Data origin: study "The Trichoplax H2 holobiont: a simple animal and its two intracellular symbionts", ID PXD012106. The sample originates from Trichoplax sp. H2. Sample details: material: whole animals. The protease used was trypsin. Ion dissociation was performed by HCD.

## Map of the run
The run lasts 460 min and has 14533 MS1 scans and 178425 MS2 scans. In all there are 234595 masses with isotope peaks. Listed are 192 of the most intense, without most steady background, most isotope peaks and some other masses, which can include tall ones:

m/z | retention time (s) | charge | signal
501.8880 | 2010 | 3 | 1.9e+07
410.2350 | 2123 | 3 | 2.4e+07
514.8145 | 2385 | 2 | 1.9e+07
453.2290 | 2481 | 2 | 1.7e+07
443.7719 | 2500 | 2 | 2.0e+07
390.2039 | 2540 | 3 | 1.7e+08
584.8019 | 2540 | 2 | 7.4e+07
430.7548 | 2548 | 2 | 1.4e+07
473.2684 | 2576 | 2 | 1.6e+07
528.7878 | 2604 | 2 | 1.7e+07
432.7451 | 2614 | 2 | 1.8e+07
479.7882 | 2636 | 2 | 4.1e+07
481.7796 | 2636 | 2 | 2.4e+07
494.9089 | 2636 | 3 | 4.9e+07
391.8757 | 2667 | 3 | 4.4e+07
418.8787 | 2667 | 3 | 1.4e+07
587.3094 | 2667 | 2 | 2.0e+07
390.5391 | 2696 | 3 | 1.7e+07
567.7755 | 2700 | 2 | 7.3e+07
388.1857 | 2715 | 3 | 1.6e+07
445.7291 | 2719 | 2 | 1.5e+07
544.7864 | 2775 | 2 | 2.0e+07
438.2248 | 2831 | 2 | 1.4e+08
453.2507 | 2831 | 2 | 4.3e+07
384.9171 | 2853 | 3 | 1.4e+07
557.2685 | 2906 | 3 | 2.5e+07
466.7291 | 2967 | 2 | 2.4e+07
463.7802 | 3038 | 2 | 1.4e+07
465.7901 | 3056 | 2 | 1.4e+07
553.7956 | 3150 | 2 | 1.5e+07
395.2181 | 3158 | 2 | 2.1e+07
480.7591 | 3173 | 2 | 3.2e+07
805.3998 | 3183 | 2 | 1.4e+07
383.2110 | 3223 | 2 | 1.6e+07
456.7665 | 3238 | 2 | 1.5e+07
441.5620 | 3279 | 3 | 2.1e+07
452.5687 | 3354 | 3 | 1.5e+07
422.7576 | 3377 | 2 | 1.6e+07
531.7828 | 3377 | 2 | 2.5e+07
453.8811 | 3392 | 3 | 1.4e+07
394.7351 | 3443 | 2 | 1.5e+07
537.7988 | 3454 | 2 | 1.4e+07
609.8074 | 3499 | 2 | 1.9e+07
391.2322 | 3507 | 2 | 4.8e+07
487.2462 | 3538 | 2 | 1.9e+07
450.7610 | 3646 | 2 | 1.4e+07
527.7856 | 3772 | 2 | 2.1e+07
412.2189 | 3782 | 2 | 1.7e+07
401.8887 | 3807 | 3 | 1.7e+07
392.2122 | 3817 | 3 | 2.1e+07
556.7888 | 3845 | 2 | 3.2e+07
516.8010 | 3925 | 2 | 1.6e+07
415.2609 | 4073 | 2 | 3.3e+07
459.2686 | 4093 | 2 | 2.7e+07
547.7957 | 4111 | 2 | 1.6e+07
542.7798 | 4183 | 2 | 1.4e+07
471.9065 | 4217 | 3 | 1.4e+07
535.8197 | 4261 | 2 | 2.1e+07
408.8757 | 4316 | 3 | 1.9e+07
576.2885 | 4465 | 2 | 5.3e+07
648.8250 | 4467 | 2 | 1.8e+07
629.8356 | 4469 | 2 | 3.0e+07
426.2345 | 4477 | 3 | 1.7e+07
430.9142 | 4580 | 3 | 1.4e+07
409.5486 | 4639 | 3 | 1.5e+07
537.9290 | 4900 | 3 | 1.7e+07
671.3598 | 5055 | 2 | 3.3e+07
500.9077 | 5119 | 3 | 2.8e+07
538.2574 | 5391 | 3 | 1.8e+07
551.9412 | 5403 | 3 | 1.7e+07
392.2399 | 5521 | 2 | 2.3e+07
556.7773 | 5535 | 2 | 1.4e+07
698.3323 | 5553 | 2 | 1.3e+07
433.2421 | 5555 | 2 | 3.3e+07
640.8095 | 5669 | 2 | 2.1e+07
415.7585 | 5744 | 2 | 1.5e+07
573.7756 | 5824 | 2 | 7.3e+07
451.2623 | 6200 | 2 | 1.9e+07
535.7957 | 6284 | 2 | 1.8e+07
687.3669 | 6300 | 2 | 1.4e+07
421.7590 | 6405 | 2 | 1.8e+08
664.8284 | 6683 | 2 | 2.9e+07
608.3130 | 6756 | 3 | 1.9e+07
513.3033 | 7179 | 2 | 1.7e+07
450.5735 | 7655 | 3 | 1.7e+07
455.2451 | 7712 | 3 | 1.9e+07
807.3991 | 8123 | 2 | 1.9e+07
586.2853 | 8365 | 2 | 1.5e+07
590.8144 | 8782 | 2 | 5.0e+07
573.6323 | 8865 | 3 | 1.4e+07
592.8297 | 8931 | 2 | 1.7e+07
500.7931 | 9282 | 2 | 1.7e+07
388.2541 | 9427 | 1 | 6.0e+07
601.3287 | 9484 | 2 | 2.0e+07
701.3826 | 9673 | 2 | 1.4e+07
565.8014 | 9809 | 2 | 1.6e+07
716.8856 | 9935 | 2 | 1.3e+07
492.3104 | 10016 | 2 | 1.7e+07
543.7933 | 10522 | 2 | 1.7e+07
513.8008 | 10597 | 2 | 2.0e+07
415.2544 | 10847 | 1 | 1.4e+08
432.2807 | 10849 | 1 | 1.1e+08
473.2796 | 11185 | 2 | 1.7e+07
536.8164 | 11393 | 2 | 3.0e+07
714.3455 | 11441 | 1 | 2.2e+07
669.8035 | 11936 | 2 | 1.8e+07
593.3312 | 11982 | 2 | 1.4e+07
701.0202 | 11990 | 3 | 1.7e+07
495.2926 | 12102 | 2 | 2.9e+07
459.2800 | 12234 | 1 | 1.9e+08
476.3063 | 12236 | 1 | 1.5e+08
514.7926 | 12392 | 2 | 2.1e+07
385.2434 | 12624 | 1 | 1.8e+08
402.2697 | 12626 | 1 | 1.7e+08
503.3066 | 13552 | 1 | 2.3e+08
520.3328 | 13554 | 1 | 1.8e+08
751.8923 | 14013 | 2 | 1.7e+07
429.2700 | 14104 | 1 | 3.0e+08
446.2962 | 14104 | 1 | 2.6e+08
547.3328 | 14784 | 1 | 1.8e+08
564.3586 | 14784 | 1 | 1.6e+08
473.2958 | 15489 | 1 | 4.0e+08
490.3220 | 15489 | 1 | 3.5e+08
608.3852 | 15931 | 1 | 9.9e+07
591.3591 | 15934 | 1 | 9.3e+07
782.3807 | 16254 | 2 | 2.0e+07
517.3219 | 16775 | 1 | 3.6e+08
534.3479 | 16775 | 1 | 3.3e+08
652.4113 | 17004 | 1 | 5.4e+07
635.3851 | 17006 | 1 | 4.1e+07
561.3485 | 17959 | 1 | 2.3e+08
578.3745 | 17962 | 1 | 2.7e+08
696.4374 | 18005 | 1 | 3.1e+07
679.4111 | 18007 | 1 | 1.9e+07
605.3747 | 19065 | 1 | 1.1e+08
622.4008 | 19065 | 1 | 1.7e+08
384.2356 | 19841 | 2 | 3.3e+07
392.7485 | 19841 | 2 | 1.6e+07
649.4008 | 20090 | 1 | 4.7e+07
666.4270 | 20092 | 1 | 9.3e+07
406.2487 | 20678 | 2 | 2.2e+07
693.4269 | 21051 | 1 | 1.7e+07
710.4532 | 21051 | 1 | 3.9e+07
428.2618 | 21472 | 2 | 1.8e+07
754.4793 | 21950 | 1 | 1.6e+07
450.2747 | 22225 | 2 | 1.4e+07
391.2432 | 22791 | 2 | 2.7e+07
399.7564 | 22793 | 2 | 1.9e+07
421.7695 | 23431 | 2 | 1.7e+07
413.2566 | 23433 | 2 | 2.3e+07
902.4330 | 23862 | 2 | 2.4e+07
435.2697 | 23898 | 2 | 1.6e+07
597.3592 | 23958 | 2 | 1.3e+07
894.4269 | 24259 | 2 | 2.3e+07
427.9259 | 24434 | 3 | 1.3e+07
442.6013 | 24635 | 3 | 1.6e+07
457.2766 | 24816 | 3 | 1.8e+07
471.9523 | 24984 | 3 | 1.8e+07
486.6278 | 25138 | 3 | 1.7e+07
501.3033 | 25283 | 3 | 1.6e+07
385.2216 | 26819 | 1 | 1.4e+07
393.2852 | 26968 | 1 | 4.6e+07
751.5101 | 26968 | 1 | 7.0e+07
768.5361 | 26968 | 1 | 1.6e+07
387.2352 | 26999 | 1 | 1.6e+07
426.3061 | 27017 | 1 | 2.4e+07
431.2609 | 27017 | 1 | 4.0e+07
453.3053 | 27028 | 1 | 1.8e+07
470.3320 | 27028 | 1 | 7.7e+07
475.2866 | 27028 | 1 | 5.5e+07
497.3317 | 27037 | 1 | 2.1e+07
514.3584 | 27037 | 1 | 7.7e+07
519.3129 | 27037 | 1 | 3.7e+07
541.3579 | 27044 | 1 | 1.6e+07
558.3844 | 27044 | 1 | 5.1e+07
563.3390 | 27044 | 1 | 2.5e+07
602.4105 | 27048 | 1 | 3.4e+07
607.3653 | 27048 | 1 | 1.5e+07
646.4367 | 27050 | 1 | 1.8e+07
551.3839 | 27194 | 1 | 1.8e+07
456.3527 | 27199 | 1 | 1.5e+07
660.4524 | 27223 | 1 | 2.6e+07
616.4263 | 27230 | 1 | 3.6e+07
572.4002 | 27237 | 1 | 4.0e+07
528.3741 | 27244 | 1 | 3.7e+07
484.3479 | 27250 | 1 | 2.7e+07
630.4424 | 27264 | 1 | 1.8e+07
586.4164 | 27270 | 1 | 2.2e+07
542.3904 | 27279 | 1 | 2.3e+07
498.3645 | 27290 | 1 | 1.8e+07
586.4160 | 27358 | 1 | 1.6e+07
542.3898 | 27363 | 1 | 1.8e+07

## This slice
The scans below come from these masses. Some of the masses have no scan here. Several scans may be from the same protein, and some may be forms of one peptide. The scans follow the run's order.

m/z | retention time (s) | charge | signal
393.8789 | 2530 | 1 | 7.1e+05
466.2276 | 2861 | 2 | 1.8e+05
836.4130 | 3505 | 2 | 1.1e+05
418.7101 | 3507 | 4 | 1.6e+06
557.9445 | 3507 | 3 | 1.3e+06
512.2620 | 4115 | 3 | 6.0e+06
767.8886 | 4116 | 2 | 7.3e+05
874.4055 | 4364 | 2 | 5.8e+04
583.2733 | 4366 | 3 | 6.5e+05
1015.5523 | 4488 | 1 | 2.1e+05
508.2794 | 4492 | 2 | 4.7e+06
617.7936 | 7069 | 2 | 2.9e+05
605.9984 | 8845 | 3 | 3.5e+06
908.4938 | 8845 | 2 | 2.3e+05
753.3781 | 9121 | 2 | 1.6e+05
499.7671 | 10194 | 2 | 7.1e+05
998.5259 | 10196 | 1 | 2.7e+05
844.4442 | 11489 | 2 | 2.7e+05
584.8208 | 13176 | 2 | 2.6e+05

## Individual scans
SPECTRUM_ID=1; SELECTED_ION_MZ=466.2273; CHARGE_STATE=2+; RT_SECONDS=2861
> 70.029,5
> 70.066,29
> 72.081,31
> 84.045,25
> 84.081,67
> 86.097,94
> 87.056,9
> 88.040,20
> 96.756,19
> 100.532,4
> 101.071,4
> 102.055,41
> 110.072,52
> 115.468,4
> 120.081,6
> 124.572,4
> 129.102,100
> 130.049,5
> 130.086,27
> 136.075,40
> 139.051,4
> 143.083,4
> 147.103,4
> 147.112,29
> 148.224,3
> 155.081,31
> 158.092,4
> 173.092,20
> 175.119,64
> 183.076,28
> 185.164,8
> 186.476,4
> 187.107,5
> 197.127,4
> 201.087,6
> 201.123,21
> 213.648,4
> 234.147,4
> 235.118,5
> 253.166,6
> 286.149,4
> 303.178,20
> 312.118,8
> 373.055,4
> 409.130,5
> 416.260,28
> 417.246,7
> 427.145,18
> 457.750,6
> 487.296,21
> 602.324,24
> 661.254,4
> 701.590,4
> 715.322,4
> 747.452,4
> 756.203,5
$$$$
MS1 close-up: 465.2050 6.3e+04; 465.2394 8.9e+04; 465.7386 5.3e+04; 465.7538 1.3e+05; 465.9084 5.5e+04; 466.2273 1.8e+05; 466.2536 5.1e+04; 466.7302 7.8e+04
Top candidate: EAEDALQR (prob. 0.99)
Annotated peaks: 84.045 -> immonium E-18; 86.097 -> immonium L/I; 88.040 -> immonium D; 101.071 -> immonium Q; 102.055 -> a1; 158.092 -> y1-17; 173.092 -> a2; 175.119 -> y1; 183.076 -> b2-18; 201.087 -> b2; 286.149 -> y2-17; 303.178 -> y2; 312.118 -> b3-18; 416.260 -> y3; 427.145 -> b4-18; 487.296 -> y4; 602.324 -> y5

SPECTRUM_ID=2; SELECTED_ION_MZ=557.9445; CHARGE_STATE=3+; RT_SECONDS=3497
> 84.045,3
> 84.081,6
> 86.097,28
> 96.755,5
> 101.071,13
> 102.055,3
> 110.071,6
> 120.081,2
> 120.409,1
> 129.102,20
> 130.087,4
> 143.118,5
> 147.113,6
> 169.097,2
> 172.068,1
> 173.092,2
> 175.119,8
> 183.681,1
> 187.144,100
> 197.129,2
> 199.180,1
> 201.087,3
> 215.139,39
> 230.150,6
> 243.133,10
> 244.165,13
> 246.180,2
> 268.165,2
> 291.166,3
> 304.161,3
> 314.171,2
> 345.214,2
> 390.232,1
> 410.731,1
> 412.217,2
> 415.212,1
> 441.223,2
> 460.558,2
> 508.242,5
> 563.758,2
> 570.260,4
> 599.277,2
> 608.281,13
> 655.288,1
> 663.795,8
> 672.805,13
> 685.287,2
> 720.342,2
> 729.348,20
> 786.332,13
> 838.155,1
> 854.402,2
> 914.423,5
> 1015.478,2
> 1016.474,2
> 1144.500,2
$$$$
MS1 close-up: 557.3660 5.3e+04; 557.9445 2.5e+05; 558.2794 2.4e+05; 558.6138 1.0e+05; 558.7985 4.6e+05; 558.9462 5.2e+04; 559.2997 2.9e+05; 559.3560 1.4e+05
Top candidate: TLLEAETKTDEHER (prob. 0.99)
Annotated peaks: 84.045 -> immonium E-18; 84.081 -> immonium K-17; 86.097 -> immonium L/I; 102.055 -> immonium E; 110.071 -> immonium H; 173.092 -> internal-EA-28; 175.119 -> y1; 187.144 -> a2; 197.129 -> b2-18; 201.087 -> internal-EA; 215.139 -> b2; 230.150 -> internal-TK; 243.133 -> internal-LE; 304.161 -> y2; 314.171 -> internal-LEA; 441.223 -> y3; 508.242 -> y8^2; 563.758 -> y9-18^2; 570.260 -> y4; 599.277 -> y10-18^2; 608.281 -> y10^2; 663.795 -> y11-18^2; 672.805 -> y11^2; 685.287 -> y5; 720.342 -> y12-18^2; 729.348 -> y12^2; 786.332 -> y6; 914.423 -> y7; 1015.478 -> y8; 1016.474 -> y8 isotope; 1144.500 -> y9

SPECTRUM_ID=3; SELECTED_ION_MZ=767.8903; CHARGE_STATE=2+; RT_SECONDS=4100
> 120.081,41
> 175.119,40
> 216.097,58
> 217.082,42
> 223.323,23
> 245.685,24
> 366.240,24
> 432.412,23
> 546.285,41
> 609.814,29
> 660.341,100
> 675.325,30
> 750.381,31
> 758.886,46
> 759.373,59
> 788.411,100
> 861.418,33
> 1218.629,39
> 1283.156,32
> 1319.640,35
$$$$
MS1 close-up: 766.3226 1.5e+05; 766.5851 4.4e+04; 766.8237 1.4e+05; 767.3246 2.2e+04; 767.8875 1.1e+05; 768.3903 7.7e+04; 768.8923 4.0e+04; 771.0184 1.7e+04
Top candidate: TNTSNTKLEELER (prob. 0.99)
Annotated peaks: 175.119 -> y1; 216.097 -> b2; 546.285 -> y4; 609.814 -> y10^2; 660.341 -> y11^2; 675.325 -> y5; 758.886 -> precursor-18^2; 759.373 -> precursor-17^2; 788.411 -> y6; 1218.629 -> y10

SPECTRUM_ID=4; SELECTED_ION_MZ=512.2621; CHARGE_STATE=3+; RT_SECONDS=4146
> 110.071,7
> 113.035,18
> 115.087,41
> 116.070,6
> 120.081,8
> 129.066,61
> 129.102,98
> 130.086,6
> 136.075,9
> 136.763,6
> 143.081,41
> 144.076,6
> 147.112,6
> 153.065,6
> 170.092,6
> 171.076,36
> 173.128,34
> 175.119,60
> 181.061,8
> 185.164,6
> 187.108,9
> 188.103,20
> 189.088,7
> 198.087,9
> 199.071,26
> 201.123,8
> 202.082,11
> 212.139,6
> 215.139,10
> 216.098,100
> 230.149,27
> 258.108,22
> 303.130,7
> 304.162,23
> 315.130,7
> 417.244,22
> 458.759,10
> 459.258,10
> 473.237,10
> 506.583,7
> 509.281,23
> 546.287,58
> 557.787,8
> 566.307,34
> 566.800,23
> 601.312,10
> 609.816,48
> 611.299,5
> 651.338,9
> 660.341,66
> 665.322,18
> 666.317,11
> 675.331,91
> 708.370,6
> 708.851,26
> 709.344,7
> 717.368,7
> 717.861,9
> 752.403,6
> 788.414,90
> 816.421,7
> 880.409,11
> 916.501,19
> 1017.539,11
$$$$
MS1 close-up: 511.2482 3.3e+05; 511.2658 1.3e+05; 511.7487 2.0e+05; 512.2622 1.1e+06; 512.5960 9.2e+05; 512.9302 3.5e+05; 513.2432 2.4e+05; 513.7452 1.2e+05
Same neutral mass as scan 3, at another charge. Shared peaks include scan 3's b2, y1, y4, y5, y6, y10^2 and y11^2.
Top candidate: TNTSNTKLEELER (prob. 0.99)
Annotated peaks: 171.076 -> internal-TS-18; 175.119 -> y1; 188.103 -> a2; 189.088 -> internal-TS; 198.087 -> b2-18; 199.071 -> b2-17; 202.082 -> internal-SN; 212.139 -> internal-TK-18; 216.098 -> b2; 230.149 -> internal-TK; 303.130 -> internal-NTS; 304.162 -> y2; 417.244 -> y3; 458.759 -> y7^2; 459.258 -> y7^2 isotope; 506.583 -> precursor-17^3; 509.281 -> y8^2; 546.287 -> y4; 557.787 -> y9-17^2; 566.307 -> y9^2; 601.312 -> y10-17^2; 609.816 -> y10^2; 651.338 -> y11-18^2; 660.341 -> y11^2; 675.331 -> y5; 708.851 -> y12-17^2; 717.368 -> y12^2; 788.414 -> y6; 916.501 -> y7

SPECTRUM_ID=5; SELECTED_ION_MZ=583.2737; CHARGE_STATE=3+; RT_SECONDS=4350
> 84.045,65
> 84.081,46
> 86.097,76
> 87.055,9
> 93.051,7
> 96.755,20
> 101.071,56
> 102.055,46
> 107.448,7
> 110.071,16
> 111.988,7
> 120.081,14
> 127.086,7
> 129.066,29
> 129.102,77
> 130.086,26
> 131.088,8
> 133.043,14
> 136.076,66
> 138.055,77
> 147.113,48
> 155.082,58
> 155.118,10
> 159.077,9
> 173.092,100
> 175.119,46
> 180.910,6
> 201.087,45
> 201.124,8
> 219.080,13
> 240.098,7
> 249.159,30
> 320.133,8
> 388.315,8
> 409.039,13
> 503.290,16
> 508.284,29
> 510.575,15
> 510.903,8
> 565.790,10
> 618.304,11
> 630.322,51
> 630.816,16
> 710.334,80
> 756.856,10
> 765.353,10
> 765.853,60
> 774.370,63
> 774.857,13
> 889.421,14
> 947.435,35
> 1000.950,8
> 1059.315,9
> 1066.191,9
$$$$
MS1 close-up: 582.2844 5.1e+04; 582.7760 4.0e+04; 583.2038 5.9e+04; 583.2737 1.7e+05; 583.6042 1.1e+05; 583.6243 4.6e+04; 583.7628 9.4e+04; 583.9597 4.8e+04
Top candidate: AEQC(+57.02)EDQLRDTVQR (prob. 0.99)
Annotated peaks: 84.045 -> immonium E-18; 86.097 -> immonium L/I; 101.071 -> immonium Q; 102.055 -> immonium E; 133.043 -> immonium C(cam); 173.092 -> a2; 175.119 -> y1; 201.087 -> b2; 503.290 -> y4; 508.284 -> y8^2; 565.790 -> y9^2; 630.322 -> y10^2; 710.334 -> y11^2; 765.353 -> y12-18^2; 765.853 -> y12-17^2; 774.370 -> y12^2

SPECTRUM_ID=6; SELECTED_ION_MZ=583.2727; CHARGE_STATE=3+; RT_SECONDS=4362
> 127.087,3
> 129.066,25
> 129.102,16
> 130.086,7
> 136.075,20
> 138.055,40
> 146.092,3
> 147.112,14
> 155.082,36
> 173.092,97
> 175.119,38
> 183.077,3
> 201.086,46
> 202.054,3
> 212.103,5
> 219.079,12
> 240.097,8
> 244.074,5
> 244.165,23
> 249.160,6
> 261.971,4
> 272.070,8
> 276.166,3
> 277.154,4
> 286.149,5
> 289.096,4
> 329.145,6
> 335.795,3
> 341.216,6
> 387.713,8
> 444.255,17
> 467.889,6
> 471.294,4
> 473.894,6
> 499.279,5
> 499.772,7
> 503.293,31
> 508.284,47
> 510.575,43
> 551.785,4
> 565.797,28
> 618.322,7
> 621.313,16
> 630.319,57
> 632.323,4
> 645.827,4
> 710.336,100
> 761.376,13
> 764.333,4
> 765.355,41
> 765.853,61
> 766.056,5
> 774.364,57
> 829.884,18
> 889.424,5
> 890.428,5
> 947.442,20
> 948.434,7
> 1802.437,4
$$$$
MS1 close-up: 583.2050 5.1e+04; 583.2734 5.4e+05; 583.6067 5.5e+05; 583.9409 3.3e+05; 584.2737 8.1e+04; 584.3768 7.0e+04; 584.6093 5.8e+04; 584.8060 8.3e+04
Same precursor as scan 5 and at about the same time. Shared peaks include that scan's b2, y1, y4, y8^2, y9^2, y10^2, y11^2 and y12^2.
Top candidate: AEQC(+57.02)EDQLRDTVQR (prob. 0.99)
Annotated peaks: 173.092 -> a2; 175.119 -> y1; 183.077 -> b2-18; 201.086 -> b2; 286.149 -> y2-17; 289.096 -> internal-QC(+57.02); 329.145 -> b3; 387.713 -> y6^2; 444.255 -> y7^2; 473.894 -> y11^3; 499.279 -> y8-18^2; 499.772 -> y8-17^2; 503.293 -> y4; 508.284 -> y8^2; 565.797 -> y9^2; 618.322 -> y5; 621.313 -> y10-18^2; 630.319 -> y10^2; 710.336 -> y11^2; 765.355 -> y12-18^2; 765.853 -> y12-17^2; 774.364 -> y12^2; 829.884 -> y13-18^2

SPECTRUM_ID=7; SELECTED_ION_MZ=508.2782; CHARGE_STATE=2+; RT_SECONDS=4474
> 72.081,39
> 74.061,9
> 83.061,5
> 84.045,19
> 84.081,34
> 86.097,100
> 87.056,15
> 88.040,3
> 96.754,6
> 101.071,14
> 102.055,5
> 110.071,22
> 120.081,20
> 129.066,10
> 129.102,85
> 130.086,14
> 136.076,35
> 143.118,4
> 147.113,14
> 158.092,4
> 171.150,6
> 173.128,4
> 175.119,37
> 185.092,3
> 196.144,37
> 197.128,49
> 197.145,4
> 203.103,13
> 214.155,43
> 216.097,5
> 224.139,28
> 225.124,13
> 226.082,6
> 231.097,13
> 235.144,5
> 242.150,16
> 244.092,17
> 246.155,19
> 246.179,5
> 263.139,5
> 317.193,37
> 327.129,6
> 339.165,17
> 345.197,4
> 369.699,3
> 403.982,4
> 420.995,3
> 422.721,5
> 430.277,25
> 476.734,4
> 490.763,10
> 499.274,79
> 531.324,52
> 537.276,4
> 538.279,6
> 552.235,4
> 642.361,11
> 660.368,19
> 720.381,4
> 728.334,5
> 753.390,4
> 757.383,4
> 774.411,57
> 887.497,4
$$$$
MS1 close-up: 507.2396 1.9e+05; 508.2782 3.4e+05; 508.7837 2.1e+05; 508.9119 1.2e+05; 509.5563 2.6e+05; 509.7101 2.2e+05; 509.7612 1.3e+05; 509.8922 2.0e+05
Top candidate: QLNETLAAR (prob. 0.99)
Annotated peaks: 74.061 -> immonium T; 84.045 -> immonium E-18; 86.097 -> immonium L/I; 87.056 -> immonium N; 101.071 -> a1; 102.055 -> immonium E; 158.092 -> y1-17; 175.119 -> y1; 203.103 -> internal-ET-28; 214.155 -> a2; 216.097 -> internal-NE-28; 224.139 -> b2-18; 225.124 -> b2-17; 226.082 -> internal-NE-18; 231.097 -> internal-ET; 242.150 -> b2; 244.092 -> internal-NE; 246.155 -> y2; 317.193 -> y3; 339.165 -> b3-17; 430.277 -> y4; 499.274 -> precursor-18^2; 531.324 -> y5; 642.361 -> y6-18; 660.368 -> y6; 757.383 -> y7-17; 774.411 -> y7; 887.497 -> y8

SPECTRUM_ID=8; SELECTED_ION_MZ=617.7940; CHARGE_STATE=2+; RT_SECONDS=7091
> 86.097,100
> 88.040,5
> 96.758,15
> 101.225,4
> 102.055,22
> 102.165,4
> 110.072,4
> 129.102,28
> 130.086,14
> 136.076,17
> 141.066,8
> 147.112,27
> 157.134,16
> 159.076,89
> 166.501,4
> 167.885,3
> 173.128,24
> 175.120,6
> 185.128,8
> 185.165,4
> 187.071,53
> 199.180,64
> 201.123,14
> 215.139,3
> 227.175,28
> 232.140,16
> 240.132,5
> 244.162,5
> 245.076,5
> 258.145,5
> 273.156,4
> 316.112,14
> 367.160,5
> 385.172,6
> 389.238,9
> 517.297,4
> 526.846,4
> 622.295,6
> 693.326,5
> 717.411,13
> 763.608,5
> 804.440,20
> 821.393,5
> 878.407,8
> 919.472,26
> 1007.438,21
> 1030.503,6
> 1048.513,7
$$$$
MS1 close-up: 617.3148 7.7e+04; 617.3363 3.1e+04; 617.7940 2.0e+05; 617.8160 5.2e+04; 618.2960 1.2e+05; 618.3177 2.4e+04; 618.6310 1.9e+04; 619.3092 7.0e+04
Top candidate: DAEDSVTQLEK (prob. 0.99)
Annotated peaks: 86.097 -> immonium L/I; 88.040 -> a1; 102.055 -> immonium E; 129.102 -> y1-18; 130.086 -> y1-17; 147.112 -> y1; 159.076 -> a2; 173.128 -> internal-VT-28; 187.071 -> b2; 201.123 -> internal-VT; 245.076 -> internal-ED; 258.145 -> y2-18; 316.112 -> b3; 389.238 -> y3; 517.297 -> y4; 717.411 -> y6; 804.440 -> y7; 919.472 -> y8; 1030.503 -> y9-18; 1048.513 -> y9

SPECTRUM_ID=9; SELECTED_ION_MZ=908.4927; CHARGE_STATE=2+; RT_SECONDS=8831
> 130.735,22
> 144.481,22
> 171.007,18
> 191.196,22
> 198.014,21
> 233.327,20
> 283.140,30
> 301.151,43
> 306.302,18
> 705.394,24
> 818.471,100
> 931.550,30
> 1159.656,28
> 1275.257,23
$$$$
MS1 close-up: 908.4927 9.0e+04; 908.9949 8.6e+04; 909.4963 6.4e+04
Top candidate: ATQLENDLILTTNNKK (prob. 0.90)
Annotated peaks: 283.140 -> b3-18; 301.151 -> b3; 705.394 -> y6; 818.471 -> y7; 931.550 -> y8; 1159.656 -> y10

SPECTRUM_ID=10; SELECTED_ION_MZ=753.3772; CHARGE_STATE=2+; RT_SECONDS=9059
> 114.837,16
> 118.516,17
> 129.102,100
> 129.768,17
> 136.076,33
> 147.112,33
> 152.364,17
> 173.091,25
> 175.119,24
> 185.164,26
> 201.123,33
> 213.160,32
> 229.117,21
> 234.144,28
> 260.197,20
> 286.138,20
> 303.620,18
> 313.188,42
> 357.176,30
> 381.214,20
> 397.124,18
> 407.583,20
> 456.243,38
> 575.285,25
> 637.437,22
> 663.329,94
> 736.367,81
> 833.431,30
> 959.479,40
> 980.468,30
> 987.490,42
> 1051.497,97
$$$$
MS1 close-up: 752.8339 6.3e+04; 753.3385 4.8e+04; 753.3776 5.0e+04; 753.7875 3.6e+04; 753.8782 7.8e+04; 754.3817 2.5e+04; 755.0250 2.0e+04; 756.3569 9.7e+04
Top candidate: not identified

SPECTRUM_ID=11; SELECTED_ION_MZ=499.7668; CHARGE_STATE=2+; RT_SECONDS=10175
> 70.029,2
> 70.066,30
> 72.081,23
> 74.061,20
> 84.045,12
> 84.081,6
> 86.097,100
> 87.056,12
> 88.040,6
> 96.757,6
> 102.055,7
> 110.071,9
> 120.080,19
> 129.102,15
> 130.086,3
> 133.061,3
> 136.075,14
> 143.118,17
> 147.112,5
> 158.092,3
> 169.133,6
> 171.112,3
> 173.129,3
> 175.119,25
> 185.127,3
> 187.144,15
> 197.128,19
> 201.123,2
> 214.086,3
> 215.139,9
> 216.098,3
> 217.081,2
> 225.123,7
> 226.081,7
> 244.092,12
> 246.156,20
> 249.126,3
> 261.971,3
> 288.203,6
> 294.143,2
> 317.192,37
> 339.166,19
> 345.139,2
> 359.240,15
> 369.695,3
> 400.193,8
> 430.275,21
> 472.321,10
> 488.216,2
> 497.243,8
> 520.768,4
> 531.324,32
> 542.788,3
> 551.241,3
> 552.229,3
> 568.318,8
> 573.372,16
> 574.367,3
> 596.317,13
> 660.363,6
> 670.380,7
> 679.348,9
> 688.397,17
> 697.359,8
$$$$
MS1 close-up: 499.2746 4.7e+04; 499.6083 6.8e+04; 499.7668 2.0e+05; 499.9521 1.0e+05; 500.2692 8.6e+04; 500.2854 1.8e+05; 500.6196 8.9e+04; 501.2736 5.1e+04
Against scan 7, this peptide measures about 17.02 Da lighter. The peaks in common include scan 7's y1, y2, y3, y4, y5 and y6. Shifted by that mass: scan 7's b2 to 225.123.
Top candidate: (-17.03)-QLNETLAAR (prob. 0.99)
Annotated peaks: 74.061 -> immonium T; 84.045 -> a1; 86.097 -> immonium L/I; 87.056 -> immonium N; 102.055 -> immonium E; 158.092 -> y1-17; 175.119 -> y1; 185.127 -> internal-LA; 187.144 -> internal-TL-28; 197.128 -> a2; 215.139 -> internal-TL; 216.098 -> internal-NE-28; 225.123 -> b2; 226.081 -> internal-NE-18; 244.092 -> internal-NE; 246.156 -> y2; 317.192 -> y3; 339.166 -> b3; 345.139 -> internal-NET; 430.275 -> y4; 531.324 -> y5; 551.241 -> b5-18; 552.229 -> b5-17; 660.363 -> y6
Further peaks fit a co-eluting peptide: NREPVTLDTLAIR (3+, m/z 499.95): 288.203 -> y2; 359.240 -> y3; 400.193 -> b3; 472.321 -> y4; 497.243 -> b4; 573.372 -> y5; 596.317 -> b5; 688.397 -> y6; 697.359 -> b6

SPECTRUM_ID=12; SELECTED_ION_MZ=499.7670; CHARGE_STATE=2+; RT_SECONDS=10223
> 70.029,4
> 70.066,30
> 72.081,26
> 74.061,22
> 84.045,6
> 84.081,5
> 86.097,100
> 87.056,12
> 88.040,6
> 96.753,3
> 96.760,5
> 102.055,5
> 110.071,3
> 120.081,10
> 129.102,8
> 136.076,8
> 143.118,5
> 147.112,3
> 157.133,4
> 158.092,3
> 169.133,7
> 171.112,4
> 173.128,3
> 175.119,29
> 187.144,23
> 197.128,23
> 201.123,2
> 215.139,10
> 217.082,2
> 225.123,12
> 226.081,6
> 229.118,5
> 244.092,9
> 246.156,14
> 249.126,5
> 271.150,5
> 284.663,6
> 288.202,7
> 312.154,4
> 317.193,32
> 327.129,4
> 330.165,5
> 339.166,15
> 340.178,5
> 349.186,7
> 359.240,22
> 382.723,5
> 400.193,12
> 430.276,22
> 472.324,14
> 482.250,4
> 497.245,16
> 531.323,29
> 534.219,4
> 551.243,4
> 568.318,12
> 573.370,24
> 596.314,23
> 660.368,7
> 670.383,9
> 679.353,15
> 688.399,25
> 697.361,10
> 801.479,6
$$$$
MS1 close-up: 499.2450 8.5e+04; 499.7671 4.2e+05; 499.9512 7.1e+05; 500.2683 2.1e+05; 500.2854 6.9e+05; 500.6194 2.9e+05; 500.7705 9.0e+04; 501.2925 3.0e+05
The same precursor as scan 11. Recurring here: scan 11's b2, b3, y1, y2, y3, y4, y5 and y6.
Top candidate: (-17.03)-QLNETLAAR (prob. 0.99)
Annotated peaks: 74.061 -> immonium T; 84.045 -> a1; 86.097 -> immonium L/I; 87.056 -> immonium N; 102.055 -> immonium E; 158.092 -> y1-17; 175.119 -> y1; 197.128 -> a2; 225.123 -> b2; 246.156 -> y2; 317.193 -> y3; 339.166 -> b3; 430.276 -> y4; 531.323 -> y5; 551.243 -> b5-18; 660.368 -> y6
Further peaks fit a co-eluting peptide: NREPVTLDTLAIR (3+, m/z 499.95): 271.150 -> b2; 288.202 -> y2; 359.240 -> y3; 400.193 -> b3; 472.324 -> y4; 497.245 -> b4; 573.370 -> y5; 596.314 -> b5; 688.399 -> y6; 697.361 -> b6; 801.479 -> y7

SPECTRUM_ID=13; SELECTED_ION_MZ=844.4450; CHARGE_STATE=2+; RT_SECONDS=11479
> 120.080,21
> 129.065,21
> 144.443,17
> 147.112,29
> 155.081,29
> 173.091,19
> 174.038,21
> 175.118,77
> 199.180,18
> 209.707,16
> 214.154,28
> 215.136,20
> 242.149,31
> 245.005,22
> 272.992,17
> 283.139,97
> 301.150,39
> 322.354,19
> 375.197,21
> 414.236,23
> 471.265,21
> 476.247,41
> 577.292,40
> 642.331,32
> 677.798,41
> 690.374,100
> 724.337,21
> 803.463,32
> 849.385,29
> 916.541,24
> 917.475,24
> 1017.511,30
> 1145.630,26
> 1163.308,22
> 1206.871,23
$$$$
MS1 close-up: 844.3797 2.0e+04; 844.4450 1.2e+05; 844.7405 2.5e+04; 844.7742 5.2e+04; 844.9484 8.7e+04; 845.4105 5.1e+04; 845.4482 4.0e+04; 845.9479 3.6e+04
Against scan 9, the neutral mass is about 128.10 Da lighter. The peaks in common include that scan's b3. Moved by the same mass: scan 9's y6 to 577.292 (y5 here), y7 to 690.374 (y6 here), y8 to 803.463 (y7 here).
Top candidate: ATQLENDLILTTNNK (prob. 0.99)
Annotated peaks: 147.112 -> y1; 155.081 -> b2-18; 173.091 -> b2; 214.154 -> internal-QL-28; 215.136 -> internal-LT; 242.149 -> internal-QL; 283.139 -> b3-18; 301.150 -> b3; 375.197 -> y3; 414.236 -> b4; 476.247 -> y4; 577.292 -> y5; 690.374 -> y6; 803.463 -> y7; 916.541 -> y8; 1145.630 -> y10

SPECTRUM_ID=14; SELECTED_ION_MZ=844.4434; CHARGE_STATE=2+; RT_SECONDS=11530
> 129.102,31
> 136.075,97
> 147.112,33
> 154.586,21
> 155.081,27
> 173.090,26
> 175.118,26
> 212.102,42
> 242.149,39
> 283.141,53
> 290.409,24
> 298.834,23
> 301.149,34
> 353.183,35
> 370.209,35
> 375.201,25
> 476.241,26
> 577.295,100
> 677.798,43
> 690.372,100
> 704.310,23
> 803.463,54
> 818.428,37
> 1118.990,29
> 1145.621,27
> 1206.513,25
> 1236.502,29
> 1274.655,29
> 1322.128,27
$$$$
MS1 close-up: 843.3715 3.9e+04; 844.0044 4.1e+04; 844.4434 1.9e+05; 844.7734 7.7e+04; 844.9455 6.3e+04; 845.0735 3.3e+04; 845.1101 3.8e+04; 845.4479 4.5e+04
Same precursor as scan 13. Shared peaks include scan 13's b3, y1, y3, y4, y5, y6, y7 and y10.
Top candidate: ATQLENDLILTTNNK (prob. 0.99)
Annotated peaks: 129.102 -> y1-18; 147.112 -> y1; 155.081 -> b2-18; 173.090 -> b2; 242.149 -> internal-QL; 283.141 -> b3-18; 301.149 -> b3; 375.201 -> y3; 476.241 -> y4; 577.295 -> y5; 690.372 -> y6; 803.463 -> y7; 1145.621 -> y10; 1274.655 -> y11

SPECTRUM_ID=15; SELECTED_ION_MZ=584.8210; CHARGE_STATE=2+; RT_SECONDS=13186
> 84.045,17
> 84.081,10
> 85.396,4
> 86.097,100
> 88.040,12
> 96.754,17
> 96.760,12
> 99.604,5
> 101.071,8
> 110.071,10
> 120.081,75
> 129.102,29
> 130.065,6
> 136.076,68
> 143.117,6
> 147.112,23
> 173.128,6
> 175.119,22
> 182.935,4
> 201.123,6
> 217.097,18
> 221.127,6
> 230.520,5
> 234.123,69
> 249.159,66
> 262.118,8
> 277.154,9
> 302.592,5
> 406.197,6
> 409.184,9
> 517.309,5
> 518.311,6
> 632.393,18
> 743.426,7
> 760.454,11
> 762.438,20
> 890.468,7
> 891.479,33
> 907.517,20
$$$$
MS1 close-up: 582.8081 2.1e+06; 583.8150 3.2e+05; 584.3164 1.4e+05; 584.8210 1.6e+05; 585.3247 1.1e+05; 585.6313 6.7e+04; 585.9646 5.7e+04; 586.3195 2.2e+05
Top candidate: NFFQSTALLK (prob. 0.90)
Annotated peaks: 84.045 -> immonium Q-17; 84.081 -> immonium K-17; 86.097 -> immonium L/I; 101.071 -> immonium Q; 120.081 -> immonium F; 129.102 -> y1-18; 147.112 -> y1; 234.123 -> a2; 262.118 -> b2; 409.184 -> b3; 632.393 -> y6; 743.426 -> y7-17; 760.454 -> y7; 907.517 -> y8

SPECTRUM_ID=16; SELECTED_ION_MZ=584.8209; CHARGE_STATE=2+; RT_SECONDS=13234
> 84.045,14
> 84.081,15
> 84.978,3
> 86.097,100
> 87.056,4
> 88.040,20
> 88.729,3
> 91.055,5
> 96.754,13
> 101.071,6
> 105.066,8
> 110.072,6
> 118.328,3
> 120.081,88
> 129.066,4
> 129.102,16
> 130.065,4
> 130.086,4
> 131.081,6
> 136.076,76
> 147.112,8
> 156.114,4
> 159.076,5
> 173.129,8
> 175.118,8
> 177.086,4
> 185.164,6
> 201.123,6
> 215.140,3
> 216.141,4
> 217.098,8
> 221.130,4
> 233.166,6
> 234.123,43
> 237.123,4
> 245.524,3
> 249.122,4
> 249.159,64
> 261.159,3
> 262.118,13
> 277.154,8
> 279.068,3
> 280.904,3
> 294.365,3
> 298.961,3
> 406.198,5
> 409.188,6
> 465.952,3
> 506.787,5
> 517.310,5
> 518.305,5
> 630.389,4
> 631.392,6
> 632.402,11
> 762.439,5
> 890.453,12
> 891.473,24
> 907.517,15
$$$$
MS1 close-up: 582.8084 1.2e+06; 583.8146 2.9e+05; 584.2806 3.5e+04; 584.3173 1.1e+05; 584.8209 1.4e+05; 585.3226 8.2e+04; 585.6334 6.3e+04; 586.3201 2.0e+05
Same precursor as scan 15. The peaks in common include that scan's b2, b3, y1, y6 and y8.
Top candidate: NFFQSTALLK (prob. 0.85); alternatively other (prob. 0.15)
Annotated peaks: 84.045 -> immonium Q-17; 84.081 -> immonium K-17; 86.097 -> immonium L/I; 87.056 -> a1; 101.071 -> immonium Q; 120.081 -> immonium F; 129.102 -> y1-18; 130.086 -> y1-17; 147.112 -> y1; 234.123 -> a2; 262.118 -> b2; 409.188 -> b3; 632.402 -> y6; 907.517 -> y8

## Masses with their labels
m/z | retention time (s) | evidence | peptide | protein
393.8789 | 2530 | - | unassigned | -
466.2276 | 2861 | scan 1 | EAEDALQR | Tropomyosin (B3S827)
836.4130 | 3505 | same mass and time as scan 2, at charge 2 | TLLEAETKTDEHER | Tropomyosin (B3S827)
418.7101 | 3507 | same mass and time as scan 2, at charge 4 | TLLEAETKTDEHER | Tropomyosin (B3S827)
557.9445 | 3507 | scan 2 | TLLEAETKTDEHER | Tropomyosin (B3S827)
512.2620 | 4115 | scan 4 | TNTSNTKLEELER | Tropomyosin (B3S827)
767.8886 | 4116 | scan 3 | TNTSNTKLEELER | Tropomyosin (B3S827)
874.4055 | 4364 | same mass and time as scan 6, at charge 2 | AEQC(+57.02)EDQLRDTVQR | Tropomyosin (B3S827)
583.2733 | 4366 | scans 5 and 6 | AEQC(+57.02)EDQLRDTVQR | Tropomyosin (B3S827)
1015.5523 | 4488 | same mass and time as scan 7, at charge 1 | QLNETLAAR | Tropomyosin (B3S827)
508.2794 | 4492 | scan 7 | QLNETLAAR | Tropomyosin (B3S827)
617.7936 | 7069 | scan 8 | DAEDSVTQLEK | Tropomyosin (B3S827)
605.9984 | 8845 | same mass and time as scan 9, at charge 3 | ATQLENDLILTTNNKK | Tropomyosin (B3S827)
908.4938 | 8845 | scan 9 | ATQLENDLILTTNNKK | Tropomyosin (B3S827)
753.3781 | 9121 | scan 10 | unassigned | -
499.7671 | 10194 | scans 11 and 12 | (-17.03)-QLNETLAAR | Tropomyosin (B3S827)
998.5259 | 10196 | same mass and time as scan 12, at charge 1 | (-17.03)-QLNETLAAR | Tropomyosin (B3S827)
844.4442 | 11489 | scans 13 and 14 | ATQLENDLILTTNNK | Tropomyosin (B3S827)
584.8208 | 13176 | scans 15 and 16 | NFFQSTALLK | Acyl-coenzyme A oxidase (B3S2B0)

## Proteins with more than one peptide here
- Scans 1, 2, 3, 4, 5, 6, 7, 8, 9, 11, 12, 13 and 14: 8 peptides of Tropomyosin (TRIADDRAFT_60383, B3S827, Trichoplax adhaerens). These scans cover residues 14-35, 70-83, 92-113, 148-163 and 199-209 of its 242 residues.